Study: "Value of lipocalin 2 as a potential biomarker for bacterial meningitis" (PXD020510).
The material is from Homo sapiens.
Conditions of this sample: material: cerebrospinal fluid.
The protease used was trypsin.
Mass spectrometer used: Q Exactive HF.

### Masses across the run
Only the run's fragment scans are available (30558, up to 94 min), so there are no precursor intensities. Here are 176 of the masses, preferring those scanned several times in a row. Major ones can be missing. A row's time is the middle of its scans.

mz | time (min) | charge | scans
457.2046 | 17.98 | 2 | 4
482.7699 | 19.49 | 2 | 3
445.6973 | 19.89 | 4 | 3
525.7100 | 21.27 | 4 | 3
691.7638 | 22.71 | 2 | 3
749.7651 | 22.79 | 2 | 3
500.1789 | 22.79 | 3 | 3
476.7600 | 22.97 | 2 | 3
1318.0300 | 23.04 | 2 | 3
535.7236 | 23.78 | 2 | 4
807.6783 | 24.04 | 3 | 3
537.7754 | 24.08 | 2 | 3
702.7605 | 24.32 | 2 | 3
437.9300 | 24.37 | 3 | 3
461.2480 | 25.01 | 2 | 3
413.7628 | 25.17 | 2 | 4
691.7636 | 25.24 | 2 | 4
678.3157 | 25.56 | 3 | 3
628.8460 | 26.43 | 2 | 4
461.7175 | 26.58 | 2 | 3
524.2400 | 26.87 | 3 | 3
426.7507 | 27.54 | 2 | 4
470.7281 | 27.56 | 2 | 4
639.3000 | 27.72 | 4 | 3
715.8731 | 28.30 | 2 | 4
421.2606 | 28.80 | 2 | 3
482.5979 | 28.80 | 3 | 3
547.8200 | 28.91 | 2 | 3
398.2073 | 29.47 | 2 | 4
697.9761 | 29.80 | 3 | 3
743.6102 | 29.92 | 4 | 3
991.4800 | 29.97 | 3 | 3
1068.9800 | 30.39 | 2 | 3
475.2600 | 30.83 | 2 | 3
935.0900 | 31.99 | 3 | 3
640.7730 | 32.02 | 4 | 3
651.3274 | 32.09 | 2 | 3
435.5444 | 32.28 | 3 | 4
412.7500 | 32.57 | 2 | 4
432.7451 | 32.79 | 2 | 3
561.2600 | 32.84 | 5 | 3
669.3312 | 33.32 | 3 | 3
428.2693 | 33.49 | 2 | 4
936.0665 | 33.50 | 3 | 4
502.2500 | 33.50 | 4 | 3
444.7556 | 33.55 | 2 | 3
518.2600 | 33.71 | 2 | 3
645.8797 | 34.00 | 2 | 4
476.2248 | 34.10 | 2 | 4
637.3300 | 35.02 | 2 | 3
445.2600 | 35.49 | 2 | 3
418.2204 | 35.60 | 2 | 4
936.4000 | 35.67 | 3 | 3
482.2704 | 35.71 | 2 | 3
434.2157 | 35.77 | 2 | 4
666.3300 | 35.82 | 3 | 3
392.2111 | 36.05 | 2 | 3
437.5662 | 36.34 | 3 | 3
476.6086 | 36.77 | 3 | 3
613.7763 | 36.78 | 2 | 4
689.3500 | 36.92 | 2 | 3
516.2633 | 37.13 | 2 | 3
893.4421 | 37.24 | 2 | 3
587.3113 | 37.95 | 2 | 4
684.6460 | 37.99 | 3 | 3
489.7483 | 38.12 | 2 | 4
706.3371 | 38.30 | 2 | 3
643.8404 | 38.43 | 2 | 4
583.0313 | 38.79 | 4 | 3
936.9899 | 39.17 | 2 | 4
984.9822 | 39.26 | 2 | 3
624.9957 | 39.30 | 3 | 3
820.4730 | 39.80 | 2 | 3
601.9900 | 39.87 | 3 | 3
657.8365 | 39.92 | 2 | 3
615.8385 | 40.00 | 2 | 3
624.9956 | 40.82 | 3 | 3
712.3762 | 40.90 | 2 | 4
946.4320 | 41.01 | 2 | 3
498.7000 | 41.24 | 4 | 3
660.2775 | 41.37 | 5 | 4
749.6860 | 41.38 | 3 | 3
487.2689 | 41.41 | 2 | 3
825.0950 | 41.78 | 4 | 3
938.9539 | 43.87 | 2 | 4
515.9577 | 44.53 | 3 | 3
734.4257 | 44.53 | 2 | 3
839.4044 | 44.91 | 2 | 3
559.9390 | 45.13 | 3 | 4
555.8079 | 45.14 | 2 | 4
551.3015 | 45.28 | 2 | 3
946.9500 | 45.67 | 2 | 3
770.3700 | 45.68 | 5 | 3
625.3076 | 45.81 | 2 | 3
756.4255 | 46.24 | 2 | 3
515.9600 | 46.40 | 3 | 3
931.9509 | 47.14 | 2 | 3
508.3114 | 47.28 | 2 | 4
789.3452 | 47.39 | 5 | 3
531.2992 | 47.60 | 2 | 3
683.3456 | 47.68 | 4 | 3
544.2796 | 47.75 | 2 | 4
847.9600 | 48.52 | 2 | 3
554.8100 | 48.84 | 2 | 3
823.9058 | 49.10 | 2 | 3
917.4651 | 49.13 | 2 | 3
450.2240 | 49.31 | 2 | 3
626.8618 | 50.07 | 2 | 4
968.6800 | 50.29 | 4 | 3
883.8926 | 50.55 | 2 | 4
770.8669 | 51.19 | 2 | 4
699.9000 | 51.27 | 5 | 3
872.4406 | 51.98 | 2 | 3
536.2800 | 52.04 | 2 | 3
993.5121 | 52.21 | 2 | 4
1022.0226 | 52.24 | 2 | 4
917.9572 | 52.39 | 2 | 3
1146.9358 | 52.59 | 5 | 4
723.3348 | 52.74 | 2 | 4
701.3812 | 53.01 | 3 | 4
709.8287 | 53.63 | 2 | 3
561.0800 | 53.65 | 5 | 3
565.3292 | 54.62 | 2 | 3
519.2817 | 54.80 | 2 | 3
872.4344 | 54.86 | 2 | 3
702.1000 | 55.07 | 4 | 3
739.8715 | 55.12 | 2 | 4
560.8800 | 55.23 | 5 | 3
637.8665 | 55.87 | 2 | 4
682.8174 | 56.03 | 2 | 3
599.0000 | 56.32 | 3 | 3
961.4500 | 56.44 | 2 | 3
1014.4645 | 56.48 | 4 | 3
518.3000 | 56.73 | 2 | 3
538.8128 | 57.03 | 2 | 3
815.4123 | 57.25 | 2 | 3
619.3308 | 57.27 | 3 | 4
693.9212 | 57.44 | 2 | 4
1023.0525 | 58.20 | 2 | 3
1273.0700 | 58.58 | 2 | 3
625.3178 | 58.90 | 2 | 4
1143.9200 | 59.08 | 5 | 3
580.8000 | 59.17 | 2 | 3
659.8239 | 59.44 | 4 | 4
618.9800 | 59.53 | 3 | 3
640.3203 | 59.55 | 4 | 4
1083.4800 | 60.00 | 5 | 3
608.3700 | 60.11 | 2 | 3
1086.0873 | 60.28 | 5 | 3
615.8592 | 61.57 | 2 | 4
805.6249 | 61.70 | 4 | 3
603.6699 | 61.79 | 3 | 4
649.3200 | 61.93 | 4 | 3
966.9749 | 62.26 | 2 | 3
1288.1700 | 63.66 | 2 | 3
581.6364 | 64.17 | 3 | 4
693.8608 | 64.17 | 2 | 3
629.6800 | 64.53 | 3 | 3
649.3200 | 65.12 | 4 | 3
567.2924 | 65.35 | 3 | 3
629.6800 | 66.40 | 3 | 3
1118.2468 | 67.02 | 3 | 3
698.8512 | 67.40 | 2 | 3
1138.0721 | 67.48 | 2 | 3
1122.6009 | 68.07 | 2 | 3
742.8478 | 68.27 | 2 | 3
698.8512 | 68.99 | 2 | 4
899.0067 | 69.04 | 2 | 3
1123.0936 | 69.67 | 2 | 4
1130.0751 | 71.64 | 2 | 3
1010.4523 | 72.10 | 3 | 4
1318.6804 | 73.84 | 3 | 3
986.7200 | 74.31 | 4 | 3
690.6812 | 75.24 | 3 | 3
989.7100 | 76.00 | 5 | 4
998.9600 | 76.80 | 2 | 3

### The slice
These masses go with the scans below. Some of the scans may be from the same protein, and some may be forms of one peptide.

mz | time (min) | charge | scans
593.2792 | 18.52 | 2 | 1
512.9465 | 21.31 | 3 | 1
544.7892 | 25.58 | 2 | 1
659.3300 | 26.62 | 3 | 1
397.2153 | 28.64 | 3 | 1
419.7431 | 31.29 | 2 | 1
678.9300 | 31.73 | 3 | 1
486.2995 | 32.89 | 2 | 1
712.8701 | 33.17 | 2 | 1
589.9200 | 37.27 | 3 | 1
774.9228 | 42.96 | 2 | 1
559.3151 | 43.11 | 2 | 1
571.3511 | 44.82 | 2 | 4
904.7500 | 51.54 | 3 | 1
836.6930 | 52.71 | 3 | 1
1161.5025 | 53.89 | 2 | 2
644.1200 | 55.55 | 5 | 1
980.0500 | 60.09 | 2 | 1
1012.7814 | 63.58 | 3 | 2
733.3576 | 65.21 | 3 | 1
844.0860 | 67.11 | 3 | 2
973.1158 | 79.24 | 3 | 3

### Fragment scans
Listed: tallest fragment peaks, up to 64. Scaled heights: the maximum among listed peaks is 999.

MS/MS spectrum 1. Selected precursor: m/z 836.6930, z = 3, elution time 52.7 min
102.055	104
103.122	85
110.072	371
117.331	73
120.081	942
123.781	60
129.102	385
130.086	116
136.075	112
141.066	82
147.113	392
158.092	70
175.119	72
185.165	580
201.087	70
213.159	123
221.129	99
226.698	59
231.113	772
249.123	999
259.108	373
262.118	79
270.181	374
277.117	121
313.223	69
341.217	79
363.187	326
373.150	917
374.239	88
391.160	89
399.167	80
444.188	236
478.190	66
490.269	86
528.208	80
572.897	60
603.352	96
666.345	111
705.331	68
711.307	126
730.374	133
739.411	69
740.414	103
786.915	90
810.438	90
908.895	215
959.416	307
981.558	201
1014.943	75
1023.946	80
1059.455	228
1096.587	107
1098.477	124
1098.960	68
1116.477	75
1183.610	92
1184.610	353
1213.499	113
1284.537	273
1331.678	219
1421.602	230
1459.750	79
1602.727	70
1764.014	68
Top candidate: EFNAETFTFHADIC[+305.0682]TLSEK
Confidence: 35%
Competing matches: none
From: Albumin (ALB, P02768), if the peptide is right
Peaks accounted for: 102.06 -> a1 | 110.07 -> immonium H | 120.08 -> immonium F | 129.10 -> y1-H2O | 130.09 -> y1-NH3 | 147.11 -> y1 | 201.09 -> int. AE | 249.12 -> a2 | 259.11 -> b2-H2O | 262.12 -> int. FN | 277.12 -> b2 | 363.19 -> y3 | 373.15 -> b3-H2O | 391.16 -> b3 | 444.19 -> b4-H2O | 711.31 -> y10²⁺ | 908.90 -> y13²⁺ | 959.42 -> y14²⁺ | 1014.94 -> y15-H2O²⁺ | 1023.95 -> y15²⁺ | 1059.46 -> y16²⁺ | 1098.48 -> y7 | 1116.48 -> y17²⁺ | 1213.50 -> y8 | 1284.54 -> y9 | 1421.60 -> y10

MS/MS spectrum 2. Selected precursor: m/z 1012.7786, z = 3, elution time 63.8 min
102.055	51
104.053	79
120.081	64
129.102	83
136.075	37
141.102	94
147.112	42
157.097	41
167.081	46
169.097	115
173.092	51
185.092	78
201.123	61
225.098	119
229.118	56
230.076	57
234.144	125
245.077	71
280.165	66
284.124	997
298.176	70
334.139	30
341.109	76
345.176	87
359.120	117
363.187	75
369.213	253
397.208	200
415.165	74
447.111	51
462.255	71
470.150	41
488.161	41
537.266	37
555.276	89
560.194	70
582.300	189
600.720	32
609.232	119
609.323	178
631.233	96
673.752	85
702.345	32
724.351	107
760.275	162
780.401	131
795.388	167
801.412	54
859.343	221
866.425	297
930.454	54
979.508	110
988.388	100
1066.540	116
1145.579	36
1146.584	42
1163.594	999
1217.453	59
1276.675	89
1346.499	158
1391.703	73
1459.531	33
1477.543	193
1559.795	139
Top candidate: SHC[+119.0041]IAEVENDEMPADLPSLAADFVESK
Confidence: 40%
Competing matches: none
From: Albumin (ALB, P02768), if the peptide is right
Peaks accounted for: 102.06 -> immonium E | 104.05 -> immonium M | 120.08 -> immonium F | 129.10 -> y1-H2O | 141.10 -> int. PA-CO | 147.11 -> y1 | 157.10 -> int. PS-CO | 167.08 -> int. PS-H2O | 169.10 -> int. PA | 173.09 -> y3-H2O²⁺ | 185.09 -> int. PS | 201.12 -> int. SL | 225.10 -> b2 | 229.12 -> int. EV | 230.08 -> int. ND | 234.14 -> y2 | 245.08 -> int. DE | 280.17 -> int. LPS-H2O | 284.12 -> int. PAD | 298.18 -> int. LPS | 334.14 -> int. ADF | 341.11 -> int. END-H2O | 345.18 -> y3-H2O | 359.12 -> int. END | 363.19 -> y3 | 369.21 -> int. PSLA | 397.21 -> int. PADL | 415.17 -> int. MPAD | 447.11 -> b3 | 462.26 -> y4 | 488.16 -> int. ENDE | 555.28 -> int. PSLAAD | 560.19 -> b4 | 582.30 -> y11²⁺ | 600.72 -> b10-NH3²⁺ | 609.23 -> b10²⁺ | 609.32 -> y5 | 631.23 -> b5 | 673.75 -> b11²⁺ | 724.35 -> y6 | 760.28 -> b6 | 780.40 -> y15²⁺ | 795.39 -> y7 | 859.34 -> b7 | 866.43 -> y8 | 979.51 -> y9 | 988.39 -> b8 | 1066.54 -> y10 | 1145.58 -> y11-H2O | 1146.58 -> y11-H2O M+1 | 1163.59 -> y11 | 1217.45 -> b10 | 1276.68 -> y12 | 1346.50 -> b11 | 1391.70 -> y13 | 1459.53 -> b12-H2O | 1477.54 -> b12 | 1559.80 -> y15

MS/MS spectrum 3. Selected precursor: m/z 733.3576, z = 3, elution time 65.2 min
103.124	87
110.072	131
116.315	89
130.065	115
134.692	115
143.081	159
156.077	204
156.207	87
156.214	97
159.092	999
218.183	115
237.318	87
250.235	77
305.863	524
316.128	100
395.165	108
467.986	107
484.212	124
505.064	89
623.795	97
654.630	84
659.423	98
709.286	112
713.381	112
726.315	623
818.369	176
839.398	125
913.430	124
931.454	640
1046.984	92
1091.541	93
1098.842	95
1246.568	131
Top candidate: SMGGKEDLIWELLNQAQEH
Confidence: 90%
Competing matches: none
From: Serotransferrin (TF, P02787)
Peaks accounted for: 110.07 -> immonium H | 156.08 -> y1 | 159.09 -> immonium W | 316.13 -> int. WE | 395.17 -> y3-H2O | 484.21 -> y4 | 623.80 -> b11²⁺ | 709.29 -> y6-NH3 | 726.32 -> y6 | 818.37 -> b8 | 839.40 -> y7 | 931.45 -> b9 | 1246.57 -> b11

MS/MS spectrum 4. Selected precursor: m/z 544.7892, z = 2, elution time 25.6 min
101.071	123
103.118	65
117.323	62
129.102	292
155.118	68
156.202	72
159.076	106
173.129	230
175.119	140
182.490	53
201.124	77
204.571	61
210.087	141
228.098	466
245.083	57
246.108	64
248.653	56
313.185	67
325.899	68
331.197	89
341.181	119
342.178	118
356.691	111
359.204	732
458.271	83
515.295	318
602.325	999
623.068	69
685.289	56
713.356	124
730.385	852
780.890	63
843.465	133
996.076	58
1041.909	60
Top candidate: ASSLQSGVPSR
Confidence: 99%
Competing matches: none
From: Immunoglobulin kappa variable 1-39 (IGKV1-39, P01597) (or a close relative)
Peaks accounted for: 101.07 -> immonium Q | 159.08 -> b2 | 173.13 -> int. SL-CO | 175.12 -> y1 | 201.12 -> int. SL | 228.10 -> b3-H2O | 246.11 -> b3 | 341.18 -> b4-H2O | 342.18 -> y3-NH3 | 356.69 -> y7-H2O²⁺ | 359.20 -> y3 | 458.27 -> y4 | 515.30 -> y5 | 602.33 -> y6 | 843.47 -> y8

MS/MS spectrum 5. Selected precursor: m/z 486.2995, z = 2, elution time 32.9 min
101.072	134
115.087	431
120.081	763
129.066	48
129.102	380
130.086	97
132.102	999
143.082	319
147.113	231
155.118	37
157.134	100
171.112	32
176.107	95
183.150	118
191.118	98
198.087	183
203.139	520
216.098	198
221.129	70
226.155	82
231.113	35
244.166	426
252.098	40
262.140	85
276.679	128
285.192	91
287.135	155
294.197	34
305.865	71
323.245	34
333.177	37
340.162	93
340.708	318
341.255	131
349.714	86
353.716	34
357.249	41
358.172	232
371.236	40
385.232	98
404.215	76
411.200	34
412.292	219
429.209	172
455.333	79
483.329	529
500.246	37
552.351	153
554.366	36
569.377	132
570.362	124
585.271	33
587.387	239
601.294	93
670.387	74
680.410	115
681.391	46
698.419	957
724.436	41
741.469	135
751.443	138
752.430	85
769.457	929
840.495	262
Top candidate: KLVAASQAAL
Confidence: 99%
Competing matches: none
From: Albumin (ALB, P02768)
Peaks accounted for: 101.07 -> immonium Q | 115.09 -> int. AA-CO | 132.10 -> y1 | 143.08 -> int. AA | 171.11 -> int. VA | 198.09 -> int. SQ-H2O | 203.14 -> y2 | 216.10 -> int. SQ | 276.68 -> b6-H2O²⁺ | 287.14 -> int. ASQ | 323.25 -> b3-H2O | 340.71 -> b7-H2O²⁺ | 341.26 -> b3 | 349.71 -> b7²⁺ | 358.17 -> int. AASQ | 385.23 -> b8²⁺ | 412.29 -> b4 | 455.33 -> a5 | 483.33 -> b5 | 552.35 -> b6-H2O | 570.36 -> b6 | 680.41 -> b7-H2O | 681.39 -> b7-NH3 | 698.42 -> b7 | 751.44 -> b8-H2O | 752.43 -> b8-NH3 | 769.46 -> b8 | 840.50 -> b9

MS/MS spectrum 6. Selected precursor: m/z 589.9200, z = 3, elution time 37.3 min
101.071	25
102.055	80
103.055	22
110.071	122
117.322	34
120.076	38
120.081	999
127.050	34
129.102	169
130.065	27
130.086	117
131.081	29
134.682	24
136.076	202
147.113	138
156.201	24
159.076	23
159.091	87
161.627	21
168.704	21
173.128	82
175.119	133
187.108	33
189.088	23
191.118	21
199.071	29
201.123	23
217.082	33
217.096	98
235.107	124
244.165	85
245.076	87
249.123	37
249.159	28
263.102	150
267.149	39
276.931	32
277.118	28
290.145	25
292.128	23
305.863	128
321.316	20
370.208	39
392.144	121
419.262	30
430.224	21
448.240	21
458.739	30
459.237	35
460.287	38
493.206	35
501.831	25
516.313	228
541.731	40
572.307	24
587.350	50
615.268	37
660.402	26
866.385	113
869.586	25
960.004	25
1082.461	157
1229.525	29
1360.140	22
Top candidate: FDEFFSEGC[+119.0041]APGSKK
Confidence: 40%
Competing matches: none
From: Serotransferrin (TF, P02787), if the peptide is right
Peaks accounted for: 102.06 -> immonium E | 120.08 -> immonium F | 129.10 -> y1-H2O | 130.09 -> y1-NH3 | 147.11 -> y1 | 189.09 -> int. SE-CO | 199.07 -> int. SE-H2O | 217.08 -> int. SE | 235.11 -> a2 | 245.08 -> int. DE | 249.12 -> int. EF-CO | 263.10 -> b2 | 277.12 -> int. EF | 370.21 -> int. PGSK | 392.14 -> b3 | 419.26 -> y4 | 516.31 -> y5 | 541.73 -> y10²⁺ | 587.35 -> y6 | 615.27 -> y11²⁺ | 866.39 -> y8 | 1082.46 -> y10 | 1229.53 -> y11

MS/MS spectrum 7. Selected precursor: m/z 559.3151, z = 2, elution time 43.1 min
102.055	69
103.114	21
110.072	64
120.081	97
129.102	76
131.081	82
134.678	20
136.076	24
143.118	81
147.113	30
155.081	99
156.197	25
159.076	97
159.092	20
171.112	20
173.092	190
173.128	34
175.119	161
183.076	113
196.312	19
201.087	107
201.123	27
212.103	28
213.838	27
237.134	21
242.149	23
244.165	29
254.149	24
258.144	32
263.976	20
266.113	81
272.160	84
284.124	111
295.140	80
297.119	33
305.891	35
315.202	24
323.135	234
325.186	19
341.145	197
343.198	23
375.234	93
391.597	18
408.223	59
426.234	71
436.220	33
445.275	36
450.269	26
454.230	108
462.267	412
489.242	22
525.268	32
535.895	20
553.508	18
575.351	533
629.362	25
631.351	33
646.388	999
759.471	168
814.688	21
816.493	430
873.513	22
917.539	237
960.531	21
Top candidate: EATGLALSSLR
Confidence: 99%
Competing matches: none
From: Monocyte differentiation antigen CD14 (CD14, P08571)
Peaks accounted for: 102.06 -> a1 | 131.08 -> int. TG-CO | 143.12 -> int. GL-CO | 159.08 -> int. TG | 171.11 -> int. GL | 173.09 -> a2 | 173.13 -> int. LS-CO | 175.12 -> y1 | 183.08 -> b2-H2O | 201.09 -> b2 | 201.12 -> int. LS | 242.15 -> int. GLA | 254.15 -> int. TGL-H2O | 272.16 -> int. TGL | 284.12 -> b3-H2O | 341.15 -> b4-H2O | 343.20 -> int. ATGL | 375.23 -> y3 | 450.27 -> y9-H2O²⁺ | 454.23 -> b5-H2O | 462.27 -> y4 | 525.27 -> b6-H2O | 575.35 -> y5 | 629.36 -> y6-NH3 | 646.39 -> y6 | 759.47 -> y7 | 816.49 -> y8 | 917.54 -> y9

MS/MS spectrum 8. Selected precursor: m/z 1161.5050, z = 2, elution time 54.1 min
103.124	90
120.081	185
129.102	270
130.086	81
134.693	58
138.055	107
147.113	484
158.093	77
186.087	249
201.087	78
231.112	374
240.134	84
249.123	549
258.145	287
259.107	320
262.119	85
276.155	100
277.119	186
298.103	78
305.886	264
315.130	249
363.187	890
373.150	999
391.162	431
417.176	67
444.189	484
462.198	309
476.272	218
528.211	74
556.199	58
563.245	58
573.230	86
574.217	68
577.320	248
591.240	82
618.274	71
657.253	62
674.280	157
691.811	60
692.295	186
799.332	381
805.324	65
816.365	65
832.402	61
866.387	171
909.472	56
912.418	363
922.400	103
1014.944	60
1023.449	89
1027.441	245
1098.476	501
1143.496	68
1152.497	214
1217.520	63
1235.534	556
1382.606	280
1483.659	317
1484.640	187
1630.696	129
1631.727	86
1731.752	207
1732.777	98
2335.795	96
Top candidate: EFNAETFTFHADIC[+119.0041]TLSEK
Confidence: 40%
Competing matches: none
From: Albumin (ALB, P02768), if the peptide is right
Peaks accounted for: 120.08 -> immonium F | 129.10 -> y1-H2O | 130.09 -> y1-NH3 | 147.11 -> y1 | 158.09 -> int. NA-CO | 186.09 -> int. NA | 201.09 -> int. AE | 249.12 -> a2 | 258.15 -> y2-H2O | 259.11 -> b2-H2O | 262.12 -> int. FN | 276.16 -> y2 | 277.12 -> b2 | 315.13 -> int. NAE | 363.19 -> y3 | 373.15 -> b3-H2O | 391.16 -> b3 | 444.19 -> b4-H2O | 462.20 -> b4 | 476.27 -> y4 | 563.25 -> a5 | 573.23 -> b5-H2O | 574.22 -> b5-NH3 | 577.32 -> y5 | 591.24 -> b5 | 618.27 -> y10²⁺ | 674.28 -> b6-H2O | 691.81 -> y11²⁺ | 692.30 -> b6 | 799.33 -> y6 | 866.39 -> y14²⁺ | 912.42 -> y7 | 922.40 -> b8-H2O | 1023.45 -> y17²⁺ | 1027.44 -> y8 | 1098.48 -> y9 | 1152.50 -> parent-H2O²⁺ | 1217.52 -> y10-H2O | 1235.53 -> y10 | 1382.61 -> y11 | 1483.66 -> y12 | 1731.75 -> y14

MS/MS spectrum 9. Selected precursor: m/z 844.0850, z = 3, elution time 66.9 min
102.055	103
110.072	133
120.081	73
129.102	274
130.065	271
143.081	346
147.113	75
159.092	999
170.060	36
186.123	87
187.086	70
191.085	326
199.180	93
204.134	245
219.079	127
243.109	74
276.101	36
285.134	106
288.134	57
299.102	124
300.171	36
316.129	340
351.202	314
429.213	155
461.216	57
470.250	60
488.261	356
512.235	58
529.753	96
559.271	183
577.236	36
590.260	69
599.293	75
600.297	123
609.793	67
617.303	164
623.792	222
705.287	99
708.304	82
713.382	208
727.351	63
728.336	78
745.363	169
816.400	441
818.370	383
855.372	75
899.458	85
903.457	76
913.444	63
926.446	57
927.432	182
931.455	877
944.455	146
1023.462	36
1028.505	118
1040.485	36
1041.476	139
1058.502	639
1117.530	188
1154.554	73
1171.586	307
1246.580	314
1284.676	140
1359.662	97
Compared with scan 3, the neutral mass is about 332.18 Da heavier. Shared peaks include scan 3's b8, b9, b11 and b11²⁺. Moved by the same mass: scan 3's y1 to 488.26 (y4 here), y4 to 816.40 (y7 here), y6 to 1058.50 (y9 here), y7 to 1171.59 (y10 here).
Top candidate: SMGGKEDLIWELLNQAQEHFGK
Confidence: 99%
Competing matches: none
From: Serotransferrin (TF, P02787)
Peaks accounted for: 102.06 -> immonium E | 110.07 -> immonium H | 120.08 -> immonium F | 129.10 -> y1-H2O | 147.11 -> y1 | 159.09 -> immonium W | 186.12 -> y2-H2O | 191.09 -> a2 | 204.13 -> y2 | 219.08 -> b2 | 243.11 -> int. NQ | 276.10 -> b3 | 285.13 -> int. HF | 288.13 -> int. WE-CO | 300.17 -> int. IW | 316.13 -> int. WE | 351.20 -> y3 | 429.21 -> int. IWE | 461.22 -> b5 | 470.25 -> y4-H2O | 488.26 -> y4 | 529.75 -> y9²⁺ | 559.27 -> b10²⁺ | 590.26 -> b6 | 599.29 -> y5-H2O | 617.30 -> y5 | 623.79 -> b11²⁺ | 705.29 -> b7 | 727.35 -> y6-H2O | 728.34 -> y6-NH3 | 745.36 -> y6 | 816.40 -> y7 | 818.37 -> b8 | 903.46 -> a9 | 913.44 -> b9-H2O | 926.45 -> y8-H2O | 927.43 -> y8-NH3 | 931.46 -> b9 | 944.46 -> y8 | 1040.49 -> y9-H2O | 1041.48 -> y9-NH3 | 1058.50 -> y9 | 1117.53 -> b10 | 1154.55 -> y10-NH3 | 1171.59 -> y10 | 1246.58 -> b11 | 1284.68 -> y11 | 1359.66 -> b12

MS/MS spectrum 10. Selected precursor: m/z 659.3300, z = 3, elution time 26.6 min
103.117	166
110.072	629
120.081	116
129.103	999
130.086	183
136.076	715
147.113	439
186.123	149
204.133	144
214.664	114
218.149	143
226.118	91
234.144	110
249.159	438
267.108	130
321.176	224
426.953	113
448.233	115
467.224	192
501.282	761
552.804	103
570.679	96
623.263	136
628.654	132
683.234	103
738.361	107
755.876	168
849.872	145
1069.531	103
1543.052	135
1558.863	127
Top candidate: HQ(deam)TVPQNTGGKNPDPWAK
Confidence: 85%
Competing matches: none
From: Serotransferrin (TF, P02787)
Peaks accounted for: 110.07 -> immonium H | 129.10 -> y1-H2O | 130.09 -> y1-NH3 | 147.11 -> y1 | 218.15 -> y2 | 267.11 -> b2 | 467.22 -> b4 | 501.28 -> y4 | 1069.53 -> y10

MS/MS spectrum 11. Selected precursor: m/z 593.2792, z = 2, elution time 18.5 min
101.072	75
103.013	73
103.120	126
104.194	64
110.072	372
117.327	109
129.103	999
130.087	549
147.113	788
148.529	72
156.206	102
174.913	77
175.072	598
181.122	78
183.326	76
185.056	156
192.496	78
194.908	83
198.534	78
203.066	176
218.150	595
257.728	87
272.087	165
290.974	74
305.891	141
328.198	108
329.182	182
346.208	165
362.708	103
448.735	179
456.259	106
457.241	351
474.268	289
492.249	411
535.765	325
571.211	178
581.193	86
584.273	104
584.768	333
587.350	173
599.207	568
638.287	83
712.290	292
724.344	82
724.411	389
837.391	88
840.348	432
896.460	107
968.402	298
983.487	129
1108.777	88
Top candidate: DSSGDHIQQAK
Confidence: 99%
Competing matches: none
From: V-set and immunoglobulin domain-containing protein 4 (VSIG4, Q9Y279)
Peaks accounted for: 101.07 -> immonium Q | 110.07 -> immonium H | 129.10 -> y1-H2O | 130.09 -> y1-NH3 | 147.11 -> y1 | 175.07 -> a2 | 185.06 -> b2-H2O | 203.07 -> b2 | 218.15 -> y2 | 272.09 -> b3-H2O | 328.20 -> y3-H2O | 329.18 -> y3-NH3 | 346.21 -> y3 | 362.71 -> y6²⁺ | 448.74 -> y8²⁺ | 456.26 -> y4-H2O | 457.24 -> y4-NH3 | 474.27 -> y4 | 492.25 -> y9²⁺ | 535.77 -> y10²⁺ | 571.21 -> a6 | 581.19 -> b6-H2O | 584.27 -> parent-H2O²⁺ | 584.77 -> parent-NH3²⁺ | 587.35 -> y5 | 599.21 -> b6 | 712.29 -> b7 | 724.41 -> y6 | 840.35 -> b8 | 896.46 -> y8 | 968.40 -> b9 | 983.49 -> y9

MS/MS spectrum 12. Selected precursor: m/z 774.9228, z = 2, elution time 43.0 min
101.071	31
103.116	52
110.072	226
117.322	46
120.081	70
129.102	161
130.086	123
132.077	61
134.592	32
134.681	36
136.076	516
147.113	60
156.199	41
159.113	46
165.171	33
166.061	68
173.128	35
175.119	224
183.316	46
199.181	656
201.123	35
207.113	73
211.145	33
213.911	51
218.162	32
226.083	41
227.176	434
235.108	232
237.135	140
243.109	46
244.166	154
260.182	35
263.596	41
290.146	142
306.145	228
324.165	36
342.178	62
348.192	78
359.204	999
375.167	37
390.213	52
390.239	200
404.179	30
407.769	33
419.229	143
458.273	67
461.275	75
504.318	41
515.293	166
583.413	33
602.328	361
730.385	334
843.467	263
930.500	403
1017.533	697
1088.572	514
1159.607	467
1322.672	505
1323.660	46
Relative to scan 4, this peptide measures about 460.27 Da heavier. The peaks in common include that scan's y1, y3, y4, y5, y6 and y8.
Top candidate: LIYAASSLQSGVPSR
Confidence: 99%
Competing matches: none
From: Immunoglobulin kappa variable 1-39 (IGKV1-39, P01597) (or a close relative)
Peaks accounted for: 101.07 -> immonium Q | 136.08 -> immonium Y | 173.13 -> int. SL-CO | 175.12 -> y1 | 199.18 -> a2 | 201.12 -> int. SL | 207.11 -> int. YA-CO | 227.18 -> b2 | 235.11 -> int. YA | 306.15 -> int. YAA | 342.18 -> y3-NH3 | 348.19 -> int. IYA | 359.20 -> y3 | 390.24 -> b3 | 419.23 -> int. IYAA | 458.27 -> y4 | 461.28 -> b4 | 515.29 -> y5 | 602.33 -> y6 | 730.39 -> y7 | 843.47 -> y8 | 930.50 -> y9 | 1017.53 -> y10 | 1088.57 -> y11 | 1159.61 -> y12 | 1322.67 -> y13

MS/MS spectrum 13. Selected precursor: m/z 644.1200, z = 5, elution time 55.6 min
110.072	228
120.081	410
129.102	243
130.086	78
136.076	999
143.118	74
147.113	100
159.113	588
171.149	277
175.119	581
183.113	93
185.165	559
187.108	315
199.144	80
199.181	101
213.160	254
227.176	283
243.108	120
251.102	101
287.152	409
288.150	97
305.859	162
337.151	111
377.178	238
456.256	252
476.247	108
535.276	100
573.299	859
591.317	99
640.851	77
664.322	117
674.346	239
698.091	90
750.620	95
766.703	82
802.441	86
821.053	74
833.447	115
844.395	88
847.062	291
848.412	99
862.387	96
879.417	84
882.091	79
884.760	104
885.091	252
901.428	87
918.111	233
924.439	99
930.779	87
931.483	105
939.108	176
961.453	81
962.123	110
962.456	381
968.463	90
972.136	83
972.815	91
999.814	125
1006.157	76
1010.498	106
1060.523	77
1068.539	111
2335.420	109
Top candidate: RMPCAEDYLSVVLNQLCVLHEKTPVSDR isolated at M+1
Confidence: 35%
Competing matches: RMPCAEDYLSVVLN[+0.9840]QLCVLHEKTPVSDR (30%); RMPCAEDYLSVVLNQ[+0.9840]LCVLHEKTPVSDR (15%)
From: Albumin (ALB, P02768), if the peptide is right
Peaks accounted for (best match): 110.07 -> immonium H | 136.08 -> immonium Y | 175.12 -> y1 | 287.15 -> y5²⁺ | 288.15 -> b2 | 377.18 -> y3 | 476.25 -> y4 | 573.30 -> y5 | 591.32 -> y10²⁺ | 640.85 -> y11²⁺ | 674.35 -> y6 | 802.44 -> y7 | 931.48 -> y8 | 968.46 -> b17²⁺ | 1068.54 -> y9

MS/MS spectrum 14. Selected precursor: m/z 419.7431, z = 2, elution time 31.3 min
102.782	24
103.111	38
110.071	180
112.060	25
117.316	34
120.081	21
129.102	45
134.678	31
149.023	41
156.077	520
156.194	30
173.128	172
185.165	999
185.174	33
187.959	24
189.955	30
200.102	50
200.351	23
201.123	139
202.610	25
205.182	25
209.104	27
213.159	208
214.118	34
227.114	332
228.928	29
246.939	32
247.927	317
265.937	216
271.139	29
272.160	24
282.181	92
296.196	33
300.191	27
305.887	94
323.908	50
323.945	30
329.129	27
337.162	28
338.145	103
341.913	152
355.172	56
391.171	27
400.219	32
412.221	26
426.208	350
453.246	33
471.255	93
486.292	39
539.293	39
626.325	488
Top candidate: VLSIAQAH
Confidence: 99%
Competing matches: none
From: Monocyte differentiation antigen CD14 (CD14, P08571)
Peaks accounted for: 110.07 -> immonium H | 156.08 -> y1 | 173.13 -> int. LS-CO | 185.17 -> a2 | 200.10 -> int. AQ | 201.12 -> int. LS | 209.10 -> y2-H2O | 213.16 -> b2 | 227.11 -> y2 | 271.14 -> int. AQA | 272.16 -> int. SIA | 282.18 -> b3-H2O | 300.19 -> b3 | 337.16 -> y3-H2O | 338.15 -> y3-NH3 | 355.17 -> y3 | 400.22 -> int. SIAQ | 426.21 -> y4 | 539.29 -> y5 | 626.33 -> y6

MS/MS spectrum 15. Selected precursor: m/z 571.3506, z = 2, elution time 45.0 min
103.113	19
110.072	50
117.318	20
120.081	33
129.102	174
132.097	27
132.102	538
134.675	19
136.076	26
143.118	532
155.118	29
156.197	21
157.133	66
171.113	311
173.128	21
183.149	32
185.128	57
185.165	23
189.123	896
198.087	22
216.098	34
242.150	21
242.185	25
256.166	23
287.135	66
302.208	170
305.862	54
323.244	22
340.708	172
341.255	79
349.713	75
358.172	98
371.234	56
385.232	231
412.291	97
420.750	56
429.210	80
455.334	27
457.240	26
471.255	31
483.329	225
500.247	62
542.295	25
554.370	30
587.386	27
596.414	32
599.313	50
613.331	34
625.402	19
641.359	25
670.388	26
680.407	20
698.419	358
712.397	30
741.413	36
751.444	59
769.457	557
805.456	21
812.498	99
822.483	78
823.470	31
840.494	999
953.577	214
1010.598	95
Compared with scan 5, this peptide measures about 170.10 Da heavier. Shared peaks include that scan's b4, b5, b7, b7²⁺, b8, b8²⁺, b9 and y1.
Top candidate: KLVAASQAALGL
Confidence: 99%
Competing matches: none
From: Albumin (ALB, P02768)
Peaks accounted for: 132.10 -> y1 | 157.13 -> int. AL-CO | 171.11 -> y2-H2O | 185.13 -> int. AL | 189.12 -> y2 | 198.09 -> int. SQ-H2O | 216.10 -> int. SQ | 242.15 -> int. VAA | 242.19 -> b2 | 256.17 -> int. AAL | 287.14 -> int. ASQ | 302.21 -> y3 | 323.24 -> b3-H2O | 340.71 -> b7-H2O²⁺ | 341.26 -> b3 | 349.71 -> b7²⁺ | 358.17 -> int. AASQ | 385.23 -> b8²⁺ | 412.29 -> b4 | 420.75 -> b9²⁺ | 455.33 -> a5 | 483.33 -> b5 | 641.36 -> y7-H2O | 680.41 -> b7-H2O | 698.42 -> b7 | 712.40 -> y8-H2O | 751.44 -> b8-H2O | 769.46 -> b8 | 812.50 -> a9 | 822.48 -> b9-H2O | 823.47 -> b9-NH3 | 840.49 -> b9 | 953.58 -> b10 | 1010.60 -> b11

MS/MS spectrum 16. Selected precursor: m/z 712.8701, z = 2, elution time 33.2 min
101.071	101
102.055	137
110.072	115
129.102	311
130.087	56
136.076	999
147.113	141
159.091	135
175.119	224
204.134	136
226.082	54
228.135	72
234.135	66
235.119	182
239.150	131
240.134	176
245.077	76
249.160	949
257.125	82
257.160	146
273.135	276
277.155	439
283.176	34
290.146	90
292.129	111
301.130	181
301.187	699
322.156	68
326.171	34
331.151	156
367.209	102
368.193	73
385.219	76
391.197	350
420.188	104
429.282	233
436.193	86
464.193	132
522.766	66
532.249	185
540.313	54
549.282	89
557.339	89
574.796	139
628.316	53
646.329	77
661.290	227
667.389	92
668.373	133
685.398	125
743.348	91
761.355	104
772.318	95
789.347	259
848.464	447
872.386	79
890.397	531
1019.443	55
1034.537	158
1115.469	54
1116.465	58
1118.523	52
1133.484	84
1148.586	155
Top candidate: YLNWYQQKPGK
Confidence: 99%
Competing matches: none
From: Immunoglobulin kappa variable 1-39 (IGKV1-39, P01597) (or a close relative)
Peaks accounted for: 101.07 -> immonium Q | 129.10 -> y1-H2O | 130.09 -> y1-NH3 | 136.08 -> immonium Y | 147.11 -> y1 | 159.09 -> immonium W | 204.13 -> y2 | 228.14 -> int. LN | 249.16 -> a2 | 257.13 -> int. QQ | 257.16 -> int. QK | 273.14 -> int. NW-CO | 277.16 -> b2 | 283.18 -> y3-H2O | 292.13 -> int. YQ | 301.13 -> int. NW | 301.19 -> y3 | 385.22 -> int. QQK | 391.20 -> b3 | 420.19 -> int. YQQ | 429.28 -> y4 | 464.19 -> int. NWY | 540.31 -> y5-NH3 | 557.34 -> y5 | 574.80 -> y9²⁺ | 668.37 -> y6-NH3 | 685.40 -> y6 | 848.46 -> y7 | 1034.54 -> y8 | 1148.59 -> y9

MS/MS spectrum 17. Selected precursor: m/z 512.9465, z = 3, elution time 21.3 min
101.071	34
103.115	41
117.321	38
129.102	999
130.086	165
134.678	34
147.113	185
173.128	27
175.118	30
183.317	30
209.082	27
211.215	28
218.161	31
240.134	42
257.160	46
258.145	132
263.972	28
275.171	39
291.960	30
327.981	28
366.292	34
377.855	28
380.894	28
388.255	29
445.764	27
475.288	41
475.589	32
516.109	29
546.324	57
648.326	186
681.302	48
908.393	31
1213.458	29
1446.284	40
Top candidate: LNTNVDLYQSLQK isolated at M+1
Confidence: 90%
Competing matches: none
Peaks accounted for: 101.07 -> immonium Q | 129.10 -> y1-H2O | 130.09 -> y1-NH3 | 147.11 -> y1 | 257.16 -> y2-H2O | 258.15 -> y2-NH3 | 275.17 -> y2 | 388.26 -> y3 | 475.29 -> y4

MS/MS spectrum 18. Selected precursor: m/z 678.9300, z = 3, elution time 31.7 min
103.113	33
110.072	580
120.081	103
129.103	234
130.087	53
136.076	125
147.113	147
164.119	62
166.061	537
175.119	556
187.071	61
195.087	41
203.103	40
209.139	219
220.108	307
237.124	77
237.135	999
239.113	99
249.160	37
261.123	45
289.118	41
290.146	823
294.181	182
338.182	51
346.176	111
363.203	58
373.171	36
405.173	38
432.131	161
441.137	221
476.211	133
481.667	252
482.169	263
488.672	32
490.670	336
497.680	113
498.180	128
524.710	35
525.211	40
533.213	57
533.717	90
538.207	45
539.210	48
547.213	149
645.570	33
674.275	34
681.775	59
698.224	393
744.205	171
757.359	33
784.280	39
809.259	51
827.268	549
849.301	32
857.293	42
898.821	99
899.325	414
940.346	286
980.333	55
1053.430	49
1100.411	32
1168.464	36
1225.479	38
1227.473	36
Top candidate: VHTECCHGDLLEC[+119.0041]ADDR
Confidence: 40%
Competing matches: none
From: Albumin (ALB, P02768), if the peptide is right
Peaks accounted for: 110.07 -> immonium H | 175.12 -> y1 | 187.07 -> int. AD | 195.09 -> int. HG | 209.14 -> a2 | 237.14 -> b2 | 239.11 -> int. HT | 290.15 -> y2 | 338.18 -> b3 | 405.17 -> y3 | 476.21 -> y4 | 681.78 -> y11²⁺ | 698.22 -> y5 | 809.26 -> y6-H2O | 827.27 -> y6 | 849.30 -> y14²⁺ | 940.35 -> y7 | 1053.43 -> y8 | 1168.46 -> y9 | 1225.48 -> y10

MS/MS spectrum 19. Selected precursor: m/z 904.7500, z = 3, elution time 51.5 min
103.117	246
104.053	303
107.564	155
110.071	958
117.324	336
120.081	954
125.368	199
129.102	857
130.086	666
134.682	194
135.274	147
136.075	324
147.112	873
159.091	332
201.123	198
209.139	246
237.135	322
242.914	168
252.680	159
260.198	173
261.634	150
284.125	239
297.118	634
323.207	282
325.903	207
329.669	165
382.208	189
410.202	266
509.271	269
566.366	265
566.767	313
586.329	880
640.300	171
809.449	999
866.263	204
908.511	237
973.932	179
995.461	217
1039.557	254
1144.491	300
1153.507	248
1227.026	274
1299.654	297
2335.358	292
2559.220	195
Top candidate: LVRPEVDVMC[+119.0041]TAFHDNEETFLK
Confidence: 40%
Competing matches: none
From: Albumin (ALB, P02768), if the peptide is right
Peaks accounted for: 104.05 -> immonium M | 110.07 -> immonium H | 120.08 -> immonium F | 129.10 -> y1-H2O | 130.09 -> y1-NH3 | 147.11 -> y1 | 260.20 -> y2 | 566.77 -> y9²⁺ | 640.30 -> y10²⁺ | 809.45 -> b7 | 908.51 -> b8 | 973.93 -> b16²⁺ | 995.46 -> y8 | 1039.56 -> b9 | 1144.49 -> b19-H2O²⁺ | 1153.51 -> b19²⁺ | 1227.03 -> b20²⁺

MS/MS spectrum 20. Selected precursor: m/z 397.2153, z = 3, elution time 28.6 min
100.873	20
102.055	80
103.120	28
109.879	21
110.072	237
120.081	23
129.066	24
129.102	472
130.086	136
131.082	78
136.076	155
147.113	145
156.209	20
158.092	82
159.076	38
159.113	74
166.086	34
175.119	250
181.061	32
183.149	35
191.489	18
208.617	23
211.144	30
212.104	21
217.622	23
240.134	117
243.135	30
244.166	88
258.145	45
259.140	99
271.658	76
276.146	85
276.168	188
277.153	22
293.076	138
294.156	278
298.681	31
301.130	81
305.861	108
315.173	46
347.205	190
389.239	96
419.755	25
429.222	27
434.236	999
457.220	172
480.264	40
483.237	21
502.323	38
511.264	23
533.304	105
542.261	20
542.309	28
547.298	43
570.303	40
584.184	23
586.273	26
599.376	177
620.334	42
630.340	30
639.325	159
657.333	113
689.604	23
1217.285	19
Top candidate: GVHYISVSATR
Confidence: 99%
Competing matches: none
From: Dystroglycan 1 (DAG1, Q14118)
Peaks accounted for: 110.07 -> immonium H | 129.10 -> a2 | 131.08 -> int. SA-CO | 136.08 -> immonium Y | 158.09 -> y1-NH3 | 159.08 -> int. SA | 175.12 -> y1 | 208.62 -> y4-H2O²⁺ | 217.62 -> y4²⁺ | 240.13 -> int. VSA-H2O | 258.15 -> int. VSA | 259.14 -> y2-NH3 | 276.15 -> b3-H2O | 276.17 -> y2 | 277.15 -> int. YI | 294.16 -> b3 | 301.13 -> int. HY | 347.21 -> y3 | 429.22 -> a4 | 434.24 -> y4 | 457.22 -> b4 | 533.30 -> y5 | 542.31 -> a5 | 570.30 -> b5 | 620.33 -> y6 | 639.33 -> b6-H2O | 657.33 -> b6

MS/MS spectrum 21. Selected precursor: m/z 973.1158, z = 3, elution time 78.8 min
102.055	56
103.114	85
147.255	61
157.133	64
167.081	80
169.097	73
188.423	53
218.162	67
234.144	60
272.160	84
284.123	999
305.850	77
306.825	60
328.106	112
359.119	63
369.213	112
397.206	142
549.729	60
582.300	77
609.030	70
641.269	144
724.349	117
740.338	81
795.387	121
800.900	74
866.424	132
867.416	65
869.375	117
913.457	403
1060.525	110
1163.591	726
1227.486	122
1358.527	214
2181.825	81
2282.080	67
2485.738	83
Top candidate: SHCIAEVENDEMPADLPSLAADFVESK
Confidence: 90%
Competing matches: none
From: Albumin (ALB, P02768)
Peaks accounted for: 102.06 -> immonium E | 169.10 -> int. PA | 234.14 -> y2 | 272.16 -> int. SLA | 284.12 -> int. PAD | 328.11 -> b3 | 359.12 -> int. END | 369.21 -> int. PSLA | 397.21 -> int. PADL | 549.73 -> b10²⁺ | 582.30 -> y11²⁺ | 641.27 -> b6 | 724.35 -> y6 | 740.34 -> b7 | 795.39 -> y7 | 866.42 -> y8 | 869.38 -> b8 | 1163.59 -> y11 | 1227.49 -> b11 | 1358.53 -> b12

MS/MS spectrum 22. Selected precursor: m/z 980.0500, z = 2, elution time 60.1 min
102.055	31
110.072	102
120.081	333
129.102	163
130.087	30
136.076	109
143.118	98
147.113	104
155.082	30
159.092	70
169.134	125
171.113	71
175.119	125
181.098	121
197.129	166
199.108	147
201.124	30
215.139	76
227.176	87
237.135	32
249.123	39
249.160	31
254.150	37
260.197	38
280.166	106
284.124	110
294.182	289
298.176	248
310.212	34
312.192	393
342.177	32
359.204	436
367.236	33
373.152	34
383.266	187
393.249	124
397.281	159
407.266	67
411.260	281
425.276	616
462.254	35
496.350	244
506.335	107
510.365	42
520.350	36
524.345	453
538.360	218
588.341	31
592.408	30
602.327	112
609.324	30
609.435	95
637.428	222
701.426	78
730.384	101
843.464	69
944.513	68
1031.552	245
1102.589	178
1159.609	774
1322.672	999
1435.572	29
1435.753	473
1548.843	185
Top candidate: APKLLIYAASSLQSGVPSR isolated at M+1
Confidence: 99%
Competing matches: none
From: Immunoglobulin kappa variable 1-39 (IGKV1-39, P01597) (or a close relative)
Peaks accounted for: 136.08 -> immonium Y | 175.12 -> y1 | 254.15 -> int. GVP | 280.17 -> b3-NH3 | 342.18 -> y3-NH3 | 359.20 -> y3 | 393.25 -> b4-NH3 | 506.34 -> b5-NH3 | 602.33 -> y6 | 730.38 -> y7 | 843.46 -> y8 | 1159.61 -> y12 | 1322.67 -> y13 | 1435.75 -> y14 | 1548.84 -> y15

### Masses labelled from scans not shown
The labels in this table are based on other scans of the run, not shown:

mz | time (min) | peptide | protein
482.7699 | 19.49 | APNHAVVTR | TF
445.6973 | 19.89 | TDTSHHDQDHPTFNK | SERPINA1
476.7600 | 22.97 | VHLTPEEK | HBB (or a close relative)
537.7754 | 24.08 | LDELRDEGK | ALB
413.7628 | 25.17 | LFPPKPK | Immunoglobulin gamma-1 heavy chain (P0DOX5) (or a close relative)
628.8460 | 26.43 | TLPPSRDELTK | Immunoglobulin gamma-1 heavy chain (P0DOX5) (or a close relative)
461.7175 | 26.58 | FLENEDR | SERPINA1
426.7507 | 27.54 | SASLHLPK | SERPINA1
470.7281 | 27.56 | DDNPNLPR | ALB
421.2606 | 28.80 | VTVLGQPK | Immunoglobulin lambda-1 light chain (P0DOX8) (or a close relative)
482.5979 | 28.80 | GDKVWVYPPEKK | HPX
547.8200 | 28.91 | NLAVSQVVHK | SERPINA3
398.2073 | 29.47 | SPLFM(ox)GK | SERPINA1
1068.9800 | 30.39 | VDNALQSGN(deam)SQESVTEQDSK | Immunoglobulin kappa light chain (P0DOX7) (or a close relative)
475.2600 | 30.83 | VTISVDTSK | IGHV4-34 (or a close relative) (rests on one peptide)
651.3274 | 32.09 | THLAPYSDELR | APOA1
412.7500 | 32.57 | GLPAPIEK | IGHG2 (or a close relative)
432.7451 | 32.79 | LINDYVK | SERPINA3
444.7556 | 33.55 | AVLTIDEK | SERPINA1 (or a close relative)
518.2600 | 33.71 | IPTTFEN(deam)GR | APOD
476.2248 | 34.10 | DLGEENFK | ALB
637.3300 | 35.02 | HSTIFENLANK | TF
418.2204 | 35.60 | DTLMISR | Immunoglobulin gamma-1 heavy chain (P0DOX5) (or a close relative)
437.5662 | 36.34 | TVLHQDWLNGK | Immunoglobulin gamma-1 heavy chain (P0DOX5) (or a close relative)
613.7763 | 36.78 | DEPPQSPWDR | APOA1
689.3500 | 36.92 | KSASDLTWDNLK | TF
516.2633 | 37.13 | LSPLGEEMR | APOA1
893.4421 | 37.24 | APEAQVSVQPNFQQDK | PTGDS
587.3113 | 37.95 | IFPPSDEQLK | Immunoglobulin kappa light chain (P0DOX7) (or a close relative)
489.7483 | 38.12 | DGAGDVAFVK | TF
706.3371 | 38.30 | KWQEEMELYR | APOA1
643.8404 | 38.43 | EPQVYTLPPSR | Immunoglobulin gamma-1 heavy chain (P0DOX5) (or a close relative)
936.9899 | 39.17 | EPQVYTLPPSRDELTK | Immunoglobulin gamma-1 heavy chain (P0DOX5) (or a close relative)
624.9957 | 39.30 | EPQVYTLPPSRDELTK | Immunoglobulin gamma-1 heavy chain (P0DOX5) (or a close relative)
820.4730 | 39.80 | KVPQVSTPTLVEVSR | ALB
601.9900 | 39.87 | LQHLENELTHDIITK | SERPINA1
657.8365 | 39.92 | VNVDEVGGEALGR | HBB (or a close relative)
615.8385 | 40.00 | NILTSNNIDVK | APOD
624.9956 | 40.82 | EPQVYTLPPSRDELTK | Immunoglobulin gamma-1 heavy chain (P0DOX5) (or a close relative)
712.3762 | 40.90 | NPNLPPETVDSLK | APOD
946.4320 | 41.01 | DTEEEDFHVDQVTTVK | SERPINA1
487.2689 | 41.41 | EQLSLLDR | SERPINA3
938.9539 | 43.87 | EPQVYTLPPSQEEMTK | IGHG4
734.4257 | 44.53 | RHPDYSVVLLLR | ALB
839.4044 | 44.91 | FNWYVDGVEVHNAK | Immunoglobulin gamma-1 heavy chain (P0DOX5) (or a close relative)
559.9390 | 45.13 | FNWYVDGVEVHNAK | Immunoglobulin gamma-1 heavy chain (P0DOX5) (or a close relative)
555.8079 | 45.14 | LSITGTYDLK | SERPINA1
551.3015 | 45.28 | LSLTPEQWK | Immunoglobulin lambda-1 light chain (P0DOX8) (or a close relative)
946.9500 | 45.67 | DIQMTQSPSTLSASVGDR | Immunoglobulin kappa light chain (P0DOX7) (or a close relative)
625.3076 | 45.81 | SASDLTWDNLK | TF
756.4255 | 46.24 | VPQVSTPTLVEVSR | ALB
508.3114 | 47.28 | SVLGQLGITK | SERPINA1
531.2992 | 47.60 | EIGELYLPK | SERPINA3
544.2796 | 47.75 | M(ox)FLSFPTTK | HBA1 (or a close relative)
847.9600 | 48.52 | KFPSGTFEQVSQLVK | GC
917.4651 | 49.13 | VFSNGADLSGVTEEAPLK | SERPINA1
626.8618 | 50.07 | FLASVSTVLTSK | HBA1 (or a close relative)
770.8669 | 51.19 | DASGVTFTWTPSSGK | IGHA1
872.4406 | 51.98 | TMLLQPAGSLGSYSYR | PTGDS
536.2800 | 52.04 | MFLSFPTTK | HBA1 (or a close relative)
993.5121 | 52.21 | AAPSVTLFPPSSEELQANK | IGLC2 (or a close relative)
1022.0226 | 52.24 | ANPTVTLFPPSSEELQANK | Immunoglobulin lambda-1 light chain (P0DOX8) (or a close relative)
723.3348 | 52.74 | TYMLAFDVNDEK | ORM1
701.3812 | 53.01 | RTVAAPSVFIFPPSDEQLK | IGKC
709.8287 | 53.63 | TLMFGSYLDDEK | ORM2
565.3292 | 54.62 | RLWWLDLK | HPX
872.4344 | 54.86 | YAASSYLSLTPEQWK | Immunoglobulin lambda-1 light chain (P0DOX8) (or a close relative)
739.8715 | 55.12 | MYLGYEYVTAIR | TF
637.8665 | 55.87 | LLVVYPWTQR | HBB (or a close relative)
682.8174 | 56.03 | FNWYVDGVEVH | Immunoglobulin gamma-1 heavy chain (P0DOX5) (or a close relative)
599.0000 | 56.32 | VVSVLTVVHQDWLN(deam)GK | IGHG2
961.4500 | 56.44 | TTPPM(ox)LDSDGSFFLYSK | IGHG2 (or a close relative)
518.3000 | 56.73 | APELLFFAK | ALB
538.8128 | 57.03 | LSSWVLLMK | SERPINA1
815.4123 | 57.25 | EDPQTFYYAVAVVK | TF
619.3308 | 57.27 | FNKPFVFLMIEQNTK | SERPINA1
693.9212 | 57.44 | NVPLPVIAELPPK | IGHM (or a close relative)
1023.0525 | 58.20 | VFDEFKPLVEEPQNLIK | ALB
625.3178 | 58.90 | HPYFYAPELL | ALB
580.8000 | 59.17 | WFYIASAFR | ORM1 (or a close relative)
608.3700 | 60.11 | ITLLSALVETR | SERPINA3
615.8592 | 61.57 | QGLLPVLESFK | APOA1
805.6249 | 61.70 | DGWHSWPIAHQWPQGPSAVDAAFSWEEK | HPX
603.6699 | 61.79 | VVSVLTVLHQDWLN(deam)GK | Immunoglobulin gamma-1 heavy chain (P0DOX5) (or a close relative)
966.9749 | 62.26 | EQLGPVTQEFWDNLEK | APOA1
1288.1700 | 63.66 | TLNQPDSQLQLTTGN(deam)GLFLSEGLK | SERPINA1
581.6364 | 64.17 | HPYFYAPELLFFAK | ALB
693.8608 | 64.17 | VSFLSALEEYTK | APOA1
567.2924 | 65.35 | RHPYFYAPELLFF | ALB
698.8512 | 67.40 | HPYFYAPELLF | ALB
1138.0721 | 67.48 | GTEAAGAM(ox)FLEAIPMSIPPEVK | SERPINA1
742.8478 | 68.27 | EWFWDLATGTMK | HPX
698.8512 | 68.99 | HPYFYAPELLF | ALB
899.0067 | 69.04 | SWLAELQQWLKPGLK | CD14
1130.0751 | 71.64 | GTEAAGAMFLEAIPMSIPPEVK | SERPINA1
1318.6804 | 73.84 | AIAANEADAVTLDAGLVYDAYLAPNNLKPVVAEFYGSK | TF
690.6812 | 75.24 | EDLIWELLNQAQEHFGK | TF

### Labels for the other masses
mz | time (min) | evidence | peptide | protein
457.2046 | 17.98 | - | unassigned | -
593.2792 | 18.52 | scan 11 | DSSGDHIQQAK | VSIG4
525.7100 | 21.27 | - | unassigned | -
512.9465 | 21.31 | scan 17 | LNTNVDLYQSLQK isolated at M+1 | -
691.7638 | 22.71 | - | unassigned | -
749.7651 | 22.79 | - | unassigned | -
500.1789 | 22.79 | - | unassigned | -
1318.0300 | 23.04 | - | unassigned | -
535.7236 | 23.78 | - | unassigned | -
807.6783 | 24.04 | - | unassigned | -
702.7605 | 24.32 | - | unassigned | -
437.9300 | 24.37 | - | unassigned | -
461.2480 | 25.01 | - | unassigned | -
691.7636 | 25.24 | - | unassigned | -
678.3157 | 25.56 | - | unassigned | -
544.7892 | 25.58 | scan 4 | ASSLQSGVPSR | IGKV1-39 (or a close relative)
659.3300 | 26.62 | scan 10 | HQ(deam)TVPQNTGGKNPDPWAK | TF
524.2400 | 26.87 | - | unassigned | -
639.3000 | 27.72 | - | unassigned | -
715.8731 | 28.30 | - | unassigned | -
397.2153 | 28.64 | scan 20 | GVHYISVSATR | DAG1
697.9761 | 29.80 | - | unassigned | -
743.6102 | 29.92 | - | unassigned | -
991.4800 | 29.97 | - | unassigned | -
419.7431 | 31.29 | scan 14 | VLSIAQAH | CD14
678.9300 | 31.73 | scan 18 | VHTECCHGDLLEC[+119.0041]ADDR (only a guess) | ALB, if the peptide is right
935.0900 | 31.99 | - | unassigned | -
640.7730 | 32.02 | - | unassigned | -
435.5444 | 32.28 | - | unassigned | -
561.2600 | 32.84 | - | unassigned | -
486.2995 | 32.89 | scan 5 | KLVAASQAAL | ALB
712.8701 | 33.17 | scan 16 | YLNWYQQKPGK | IGKV1-39 (or a close relative)
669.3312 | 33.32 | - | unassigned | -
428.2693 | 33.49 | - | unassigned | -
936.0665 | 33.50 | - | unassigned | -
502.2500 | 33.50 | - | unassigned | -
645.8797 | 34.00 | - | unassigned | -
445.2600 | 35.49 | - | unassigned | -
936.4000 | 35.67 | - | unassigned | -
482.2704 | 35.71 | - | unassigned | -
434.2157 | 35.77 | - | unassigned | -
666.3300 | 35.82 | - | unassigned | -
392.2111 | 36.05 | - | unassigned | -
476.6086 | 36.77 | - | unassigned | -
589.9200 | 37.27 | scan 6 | FDEFFSEGC[+119.0041]APGSKK (only a guess) | TF, if the peptide is right
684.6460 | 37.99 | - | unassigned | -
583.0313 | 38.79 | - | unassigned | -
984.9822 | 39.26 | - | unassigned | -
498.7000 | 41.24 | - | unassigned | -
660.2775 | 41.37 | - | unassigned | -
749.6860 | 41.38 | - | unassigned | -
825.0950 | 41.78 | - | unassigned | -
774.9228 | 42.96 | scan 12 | LIYAASSLQSGVPSR | IGKV1-39 (or a close relative)
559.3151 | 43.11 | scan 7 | EATGLALSSLR | CD14
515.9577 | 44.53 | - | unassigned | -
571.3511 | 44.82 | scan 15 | KLVAASQAALGL | ALB
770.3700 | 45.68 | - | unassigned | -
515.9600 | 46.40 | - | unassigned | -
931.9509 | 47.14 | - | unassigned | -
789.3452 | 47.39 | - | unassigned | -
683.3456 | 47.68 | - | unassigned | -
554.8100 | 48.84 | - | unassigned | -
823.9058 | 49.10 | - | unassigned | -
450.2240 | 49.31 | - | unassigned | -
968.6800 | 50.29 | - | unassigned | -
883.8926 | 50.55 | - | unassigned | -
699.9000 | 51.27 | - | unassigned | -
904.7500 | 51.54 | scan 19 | LVRPEVDVMC[+119.0041]TAFHDNEETFLK (only a guess) | ALB, if the peptide is right
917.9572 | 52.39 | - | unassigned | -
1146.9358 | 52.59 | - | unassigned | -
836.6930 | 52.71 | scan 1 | EFNAETFTFHADIC[+305.0682]TLSEK (only a guess) | ALB, if the peptide is right
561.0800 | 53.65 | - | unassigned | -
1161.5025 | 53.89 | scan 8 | EFNAETFTFHADIC[+119.0041]TLSEK (only a guess) | ALB, if the peptide is right
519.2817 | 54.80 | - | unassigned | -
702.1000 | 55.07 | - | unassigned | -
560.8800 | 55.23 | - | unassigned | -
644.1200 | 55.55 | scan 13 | RMPCAEDYLSVVLNQLCVLHEKTPVSDR isolated at M+1 (only a guess) | ALB, if the peptide is right
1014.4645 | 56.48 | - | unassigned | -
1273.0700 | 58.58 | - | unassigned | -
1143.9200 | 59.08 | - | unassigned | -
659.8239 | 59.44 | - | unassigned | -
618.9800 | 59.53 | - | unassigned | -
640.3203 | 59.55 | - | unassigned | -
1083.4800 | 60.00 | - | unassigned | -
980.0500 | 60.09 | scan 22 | APKLLIYAASSLQSGVPSR isolated at M+1 | IGKV1-39 (or a close relative)
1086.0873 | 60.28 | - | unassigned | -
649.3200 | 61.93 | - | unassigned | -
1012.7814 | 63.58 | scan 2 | SHC[+119.0041]IAEVENDEMPADLPSLAADFVESK (only a guess) | ALB, if the peptide is right
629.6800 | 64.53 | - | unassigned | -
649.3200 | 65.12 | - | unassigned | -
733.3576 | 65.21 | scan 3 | SMGGKEDLIWELLNQAQEH | TF
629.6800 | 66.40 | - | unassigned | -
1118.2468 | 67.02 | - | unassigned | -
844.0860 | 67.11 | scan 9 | SMGGKEDLIWELLNQAQEHFGK | TF
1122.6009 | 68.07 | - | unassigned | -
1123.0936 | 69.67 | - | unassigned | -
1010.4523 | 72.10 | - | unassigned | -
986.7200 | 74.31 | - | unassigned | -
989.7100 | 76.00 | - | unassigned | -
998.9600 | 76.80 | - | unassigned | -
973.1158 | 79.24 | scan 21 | SHCIAEVENDEMPADLPSLAADFVESK | ALB

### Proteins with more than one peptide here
- Scans 3, 9 and 10: 3 peptides of Serotransferrin (TF, P02787). These scans cover residues 274-295 and 554-571 of its 698 residues. Scan 6 may belong here too.
- Scans 4, 12, 16 and 22: 4 peptides of Immunoglobulin kappa variable 1-39 (IGKV1-39, P01597). These scans cover residues 54-83 of its 117 residues. Each could also come from a close relative.
- Scans 5, 15 and 21: 3 peptides of Albumin (ALB, P02768). These scans cover residues 311-337 and 598-609 of its 609 residues. Scans 1, 2, 8, 13, 18 and 19 may belong here too.
- Scans 7 and 14: 2 peptides of Monocyte differentiation antigen CD14 (CD14, P08571). These scans cover residues 138-148 and 174-181 of its 375 residues.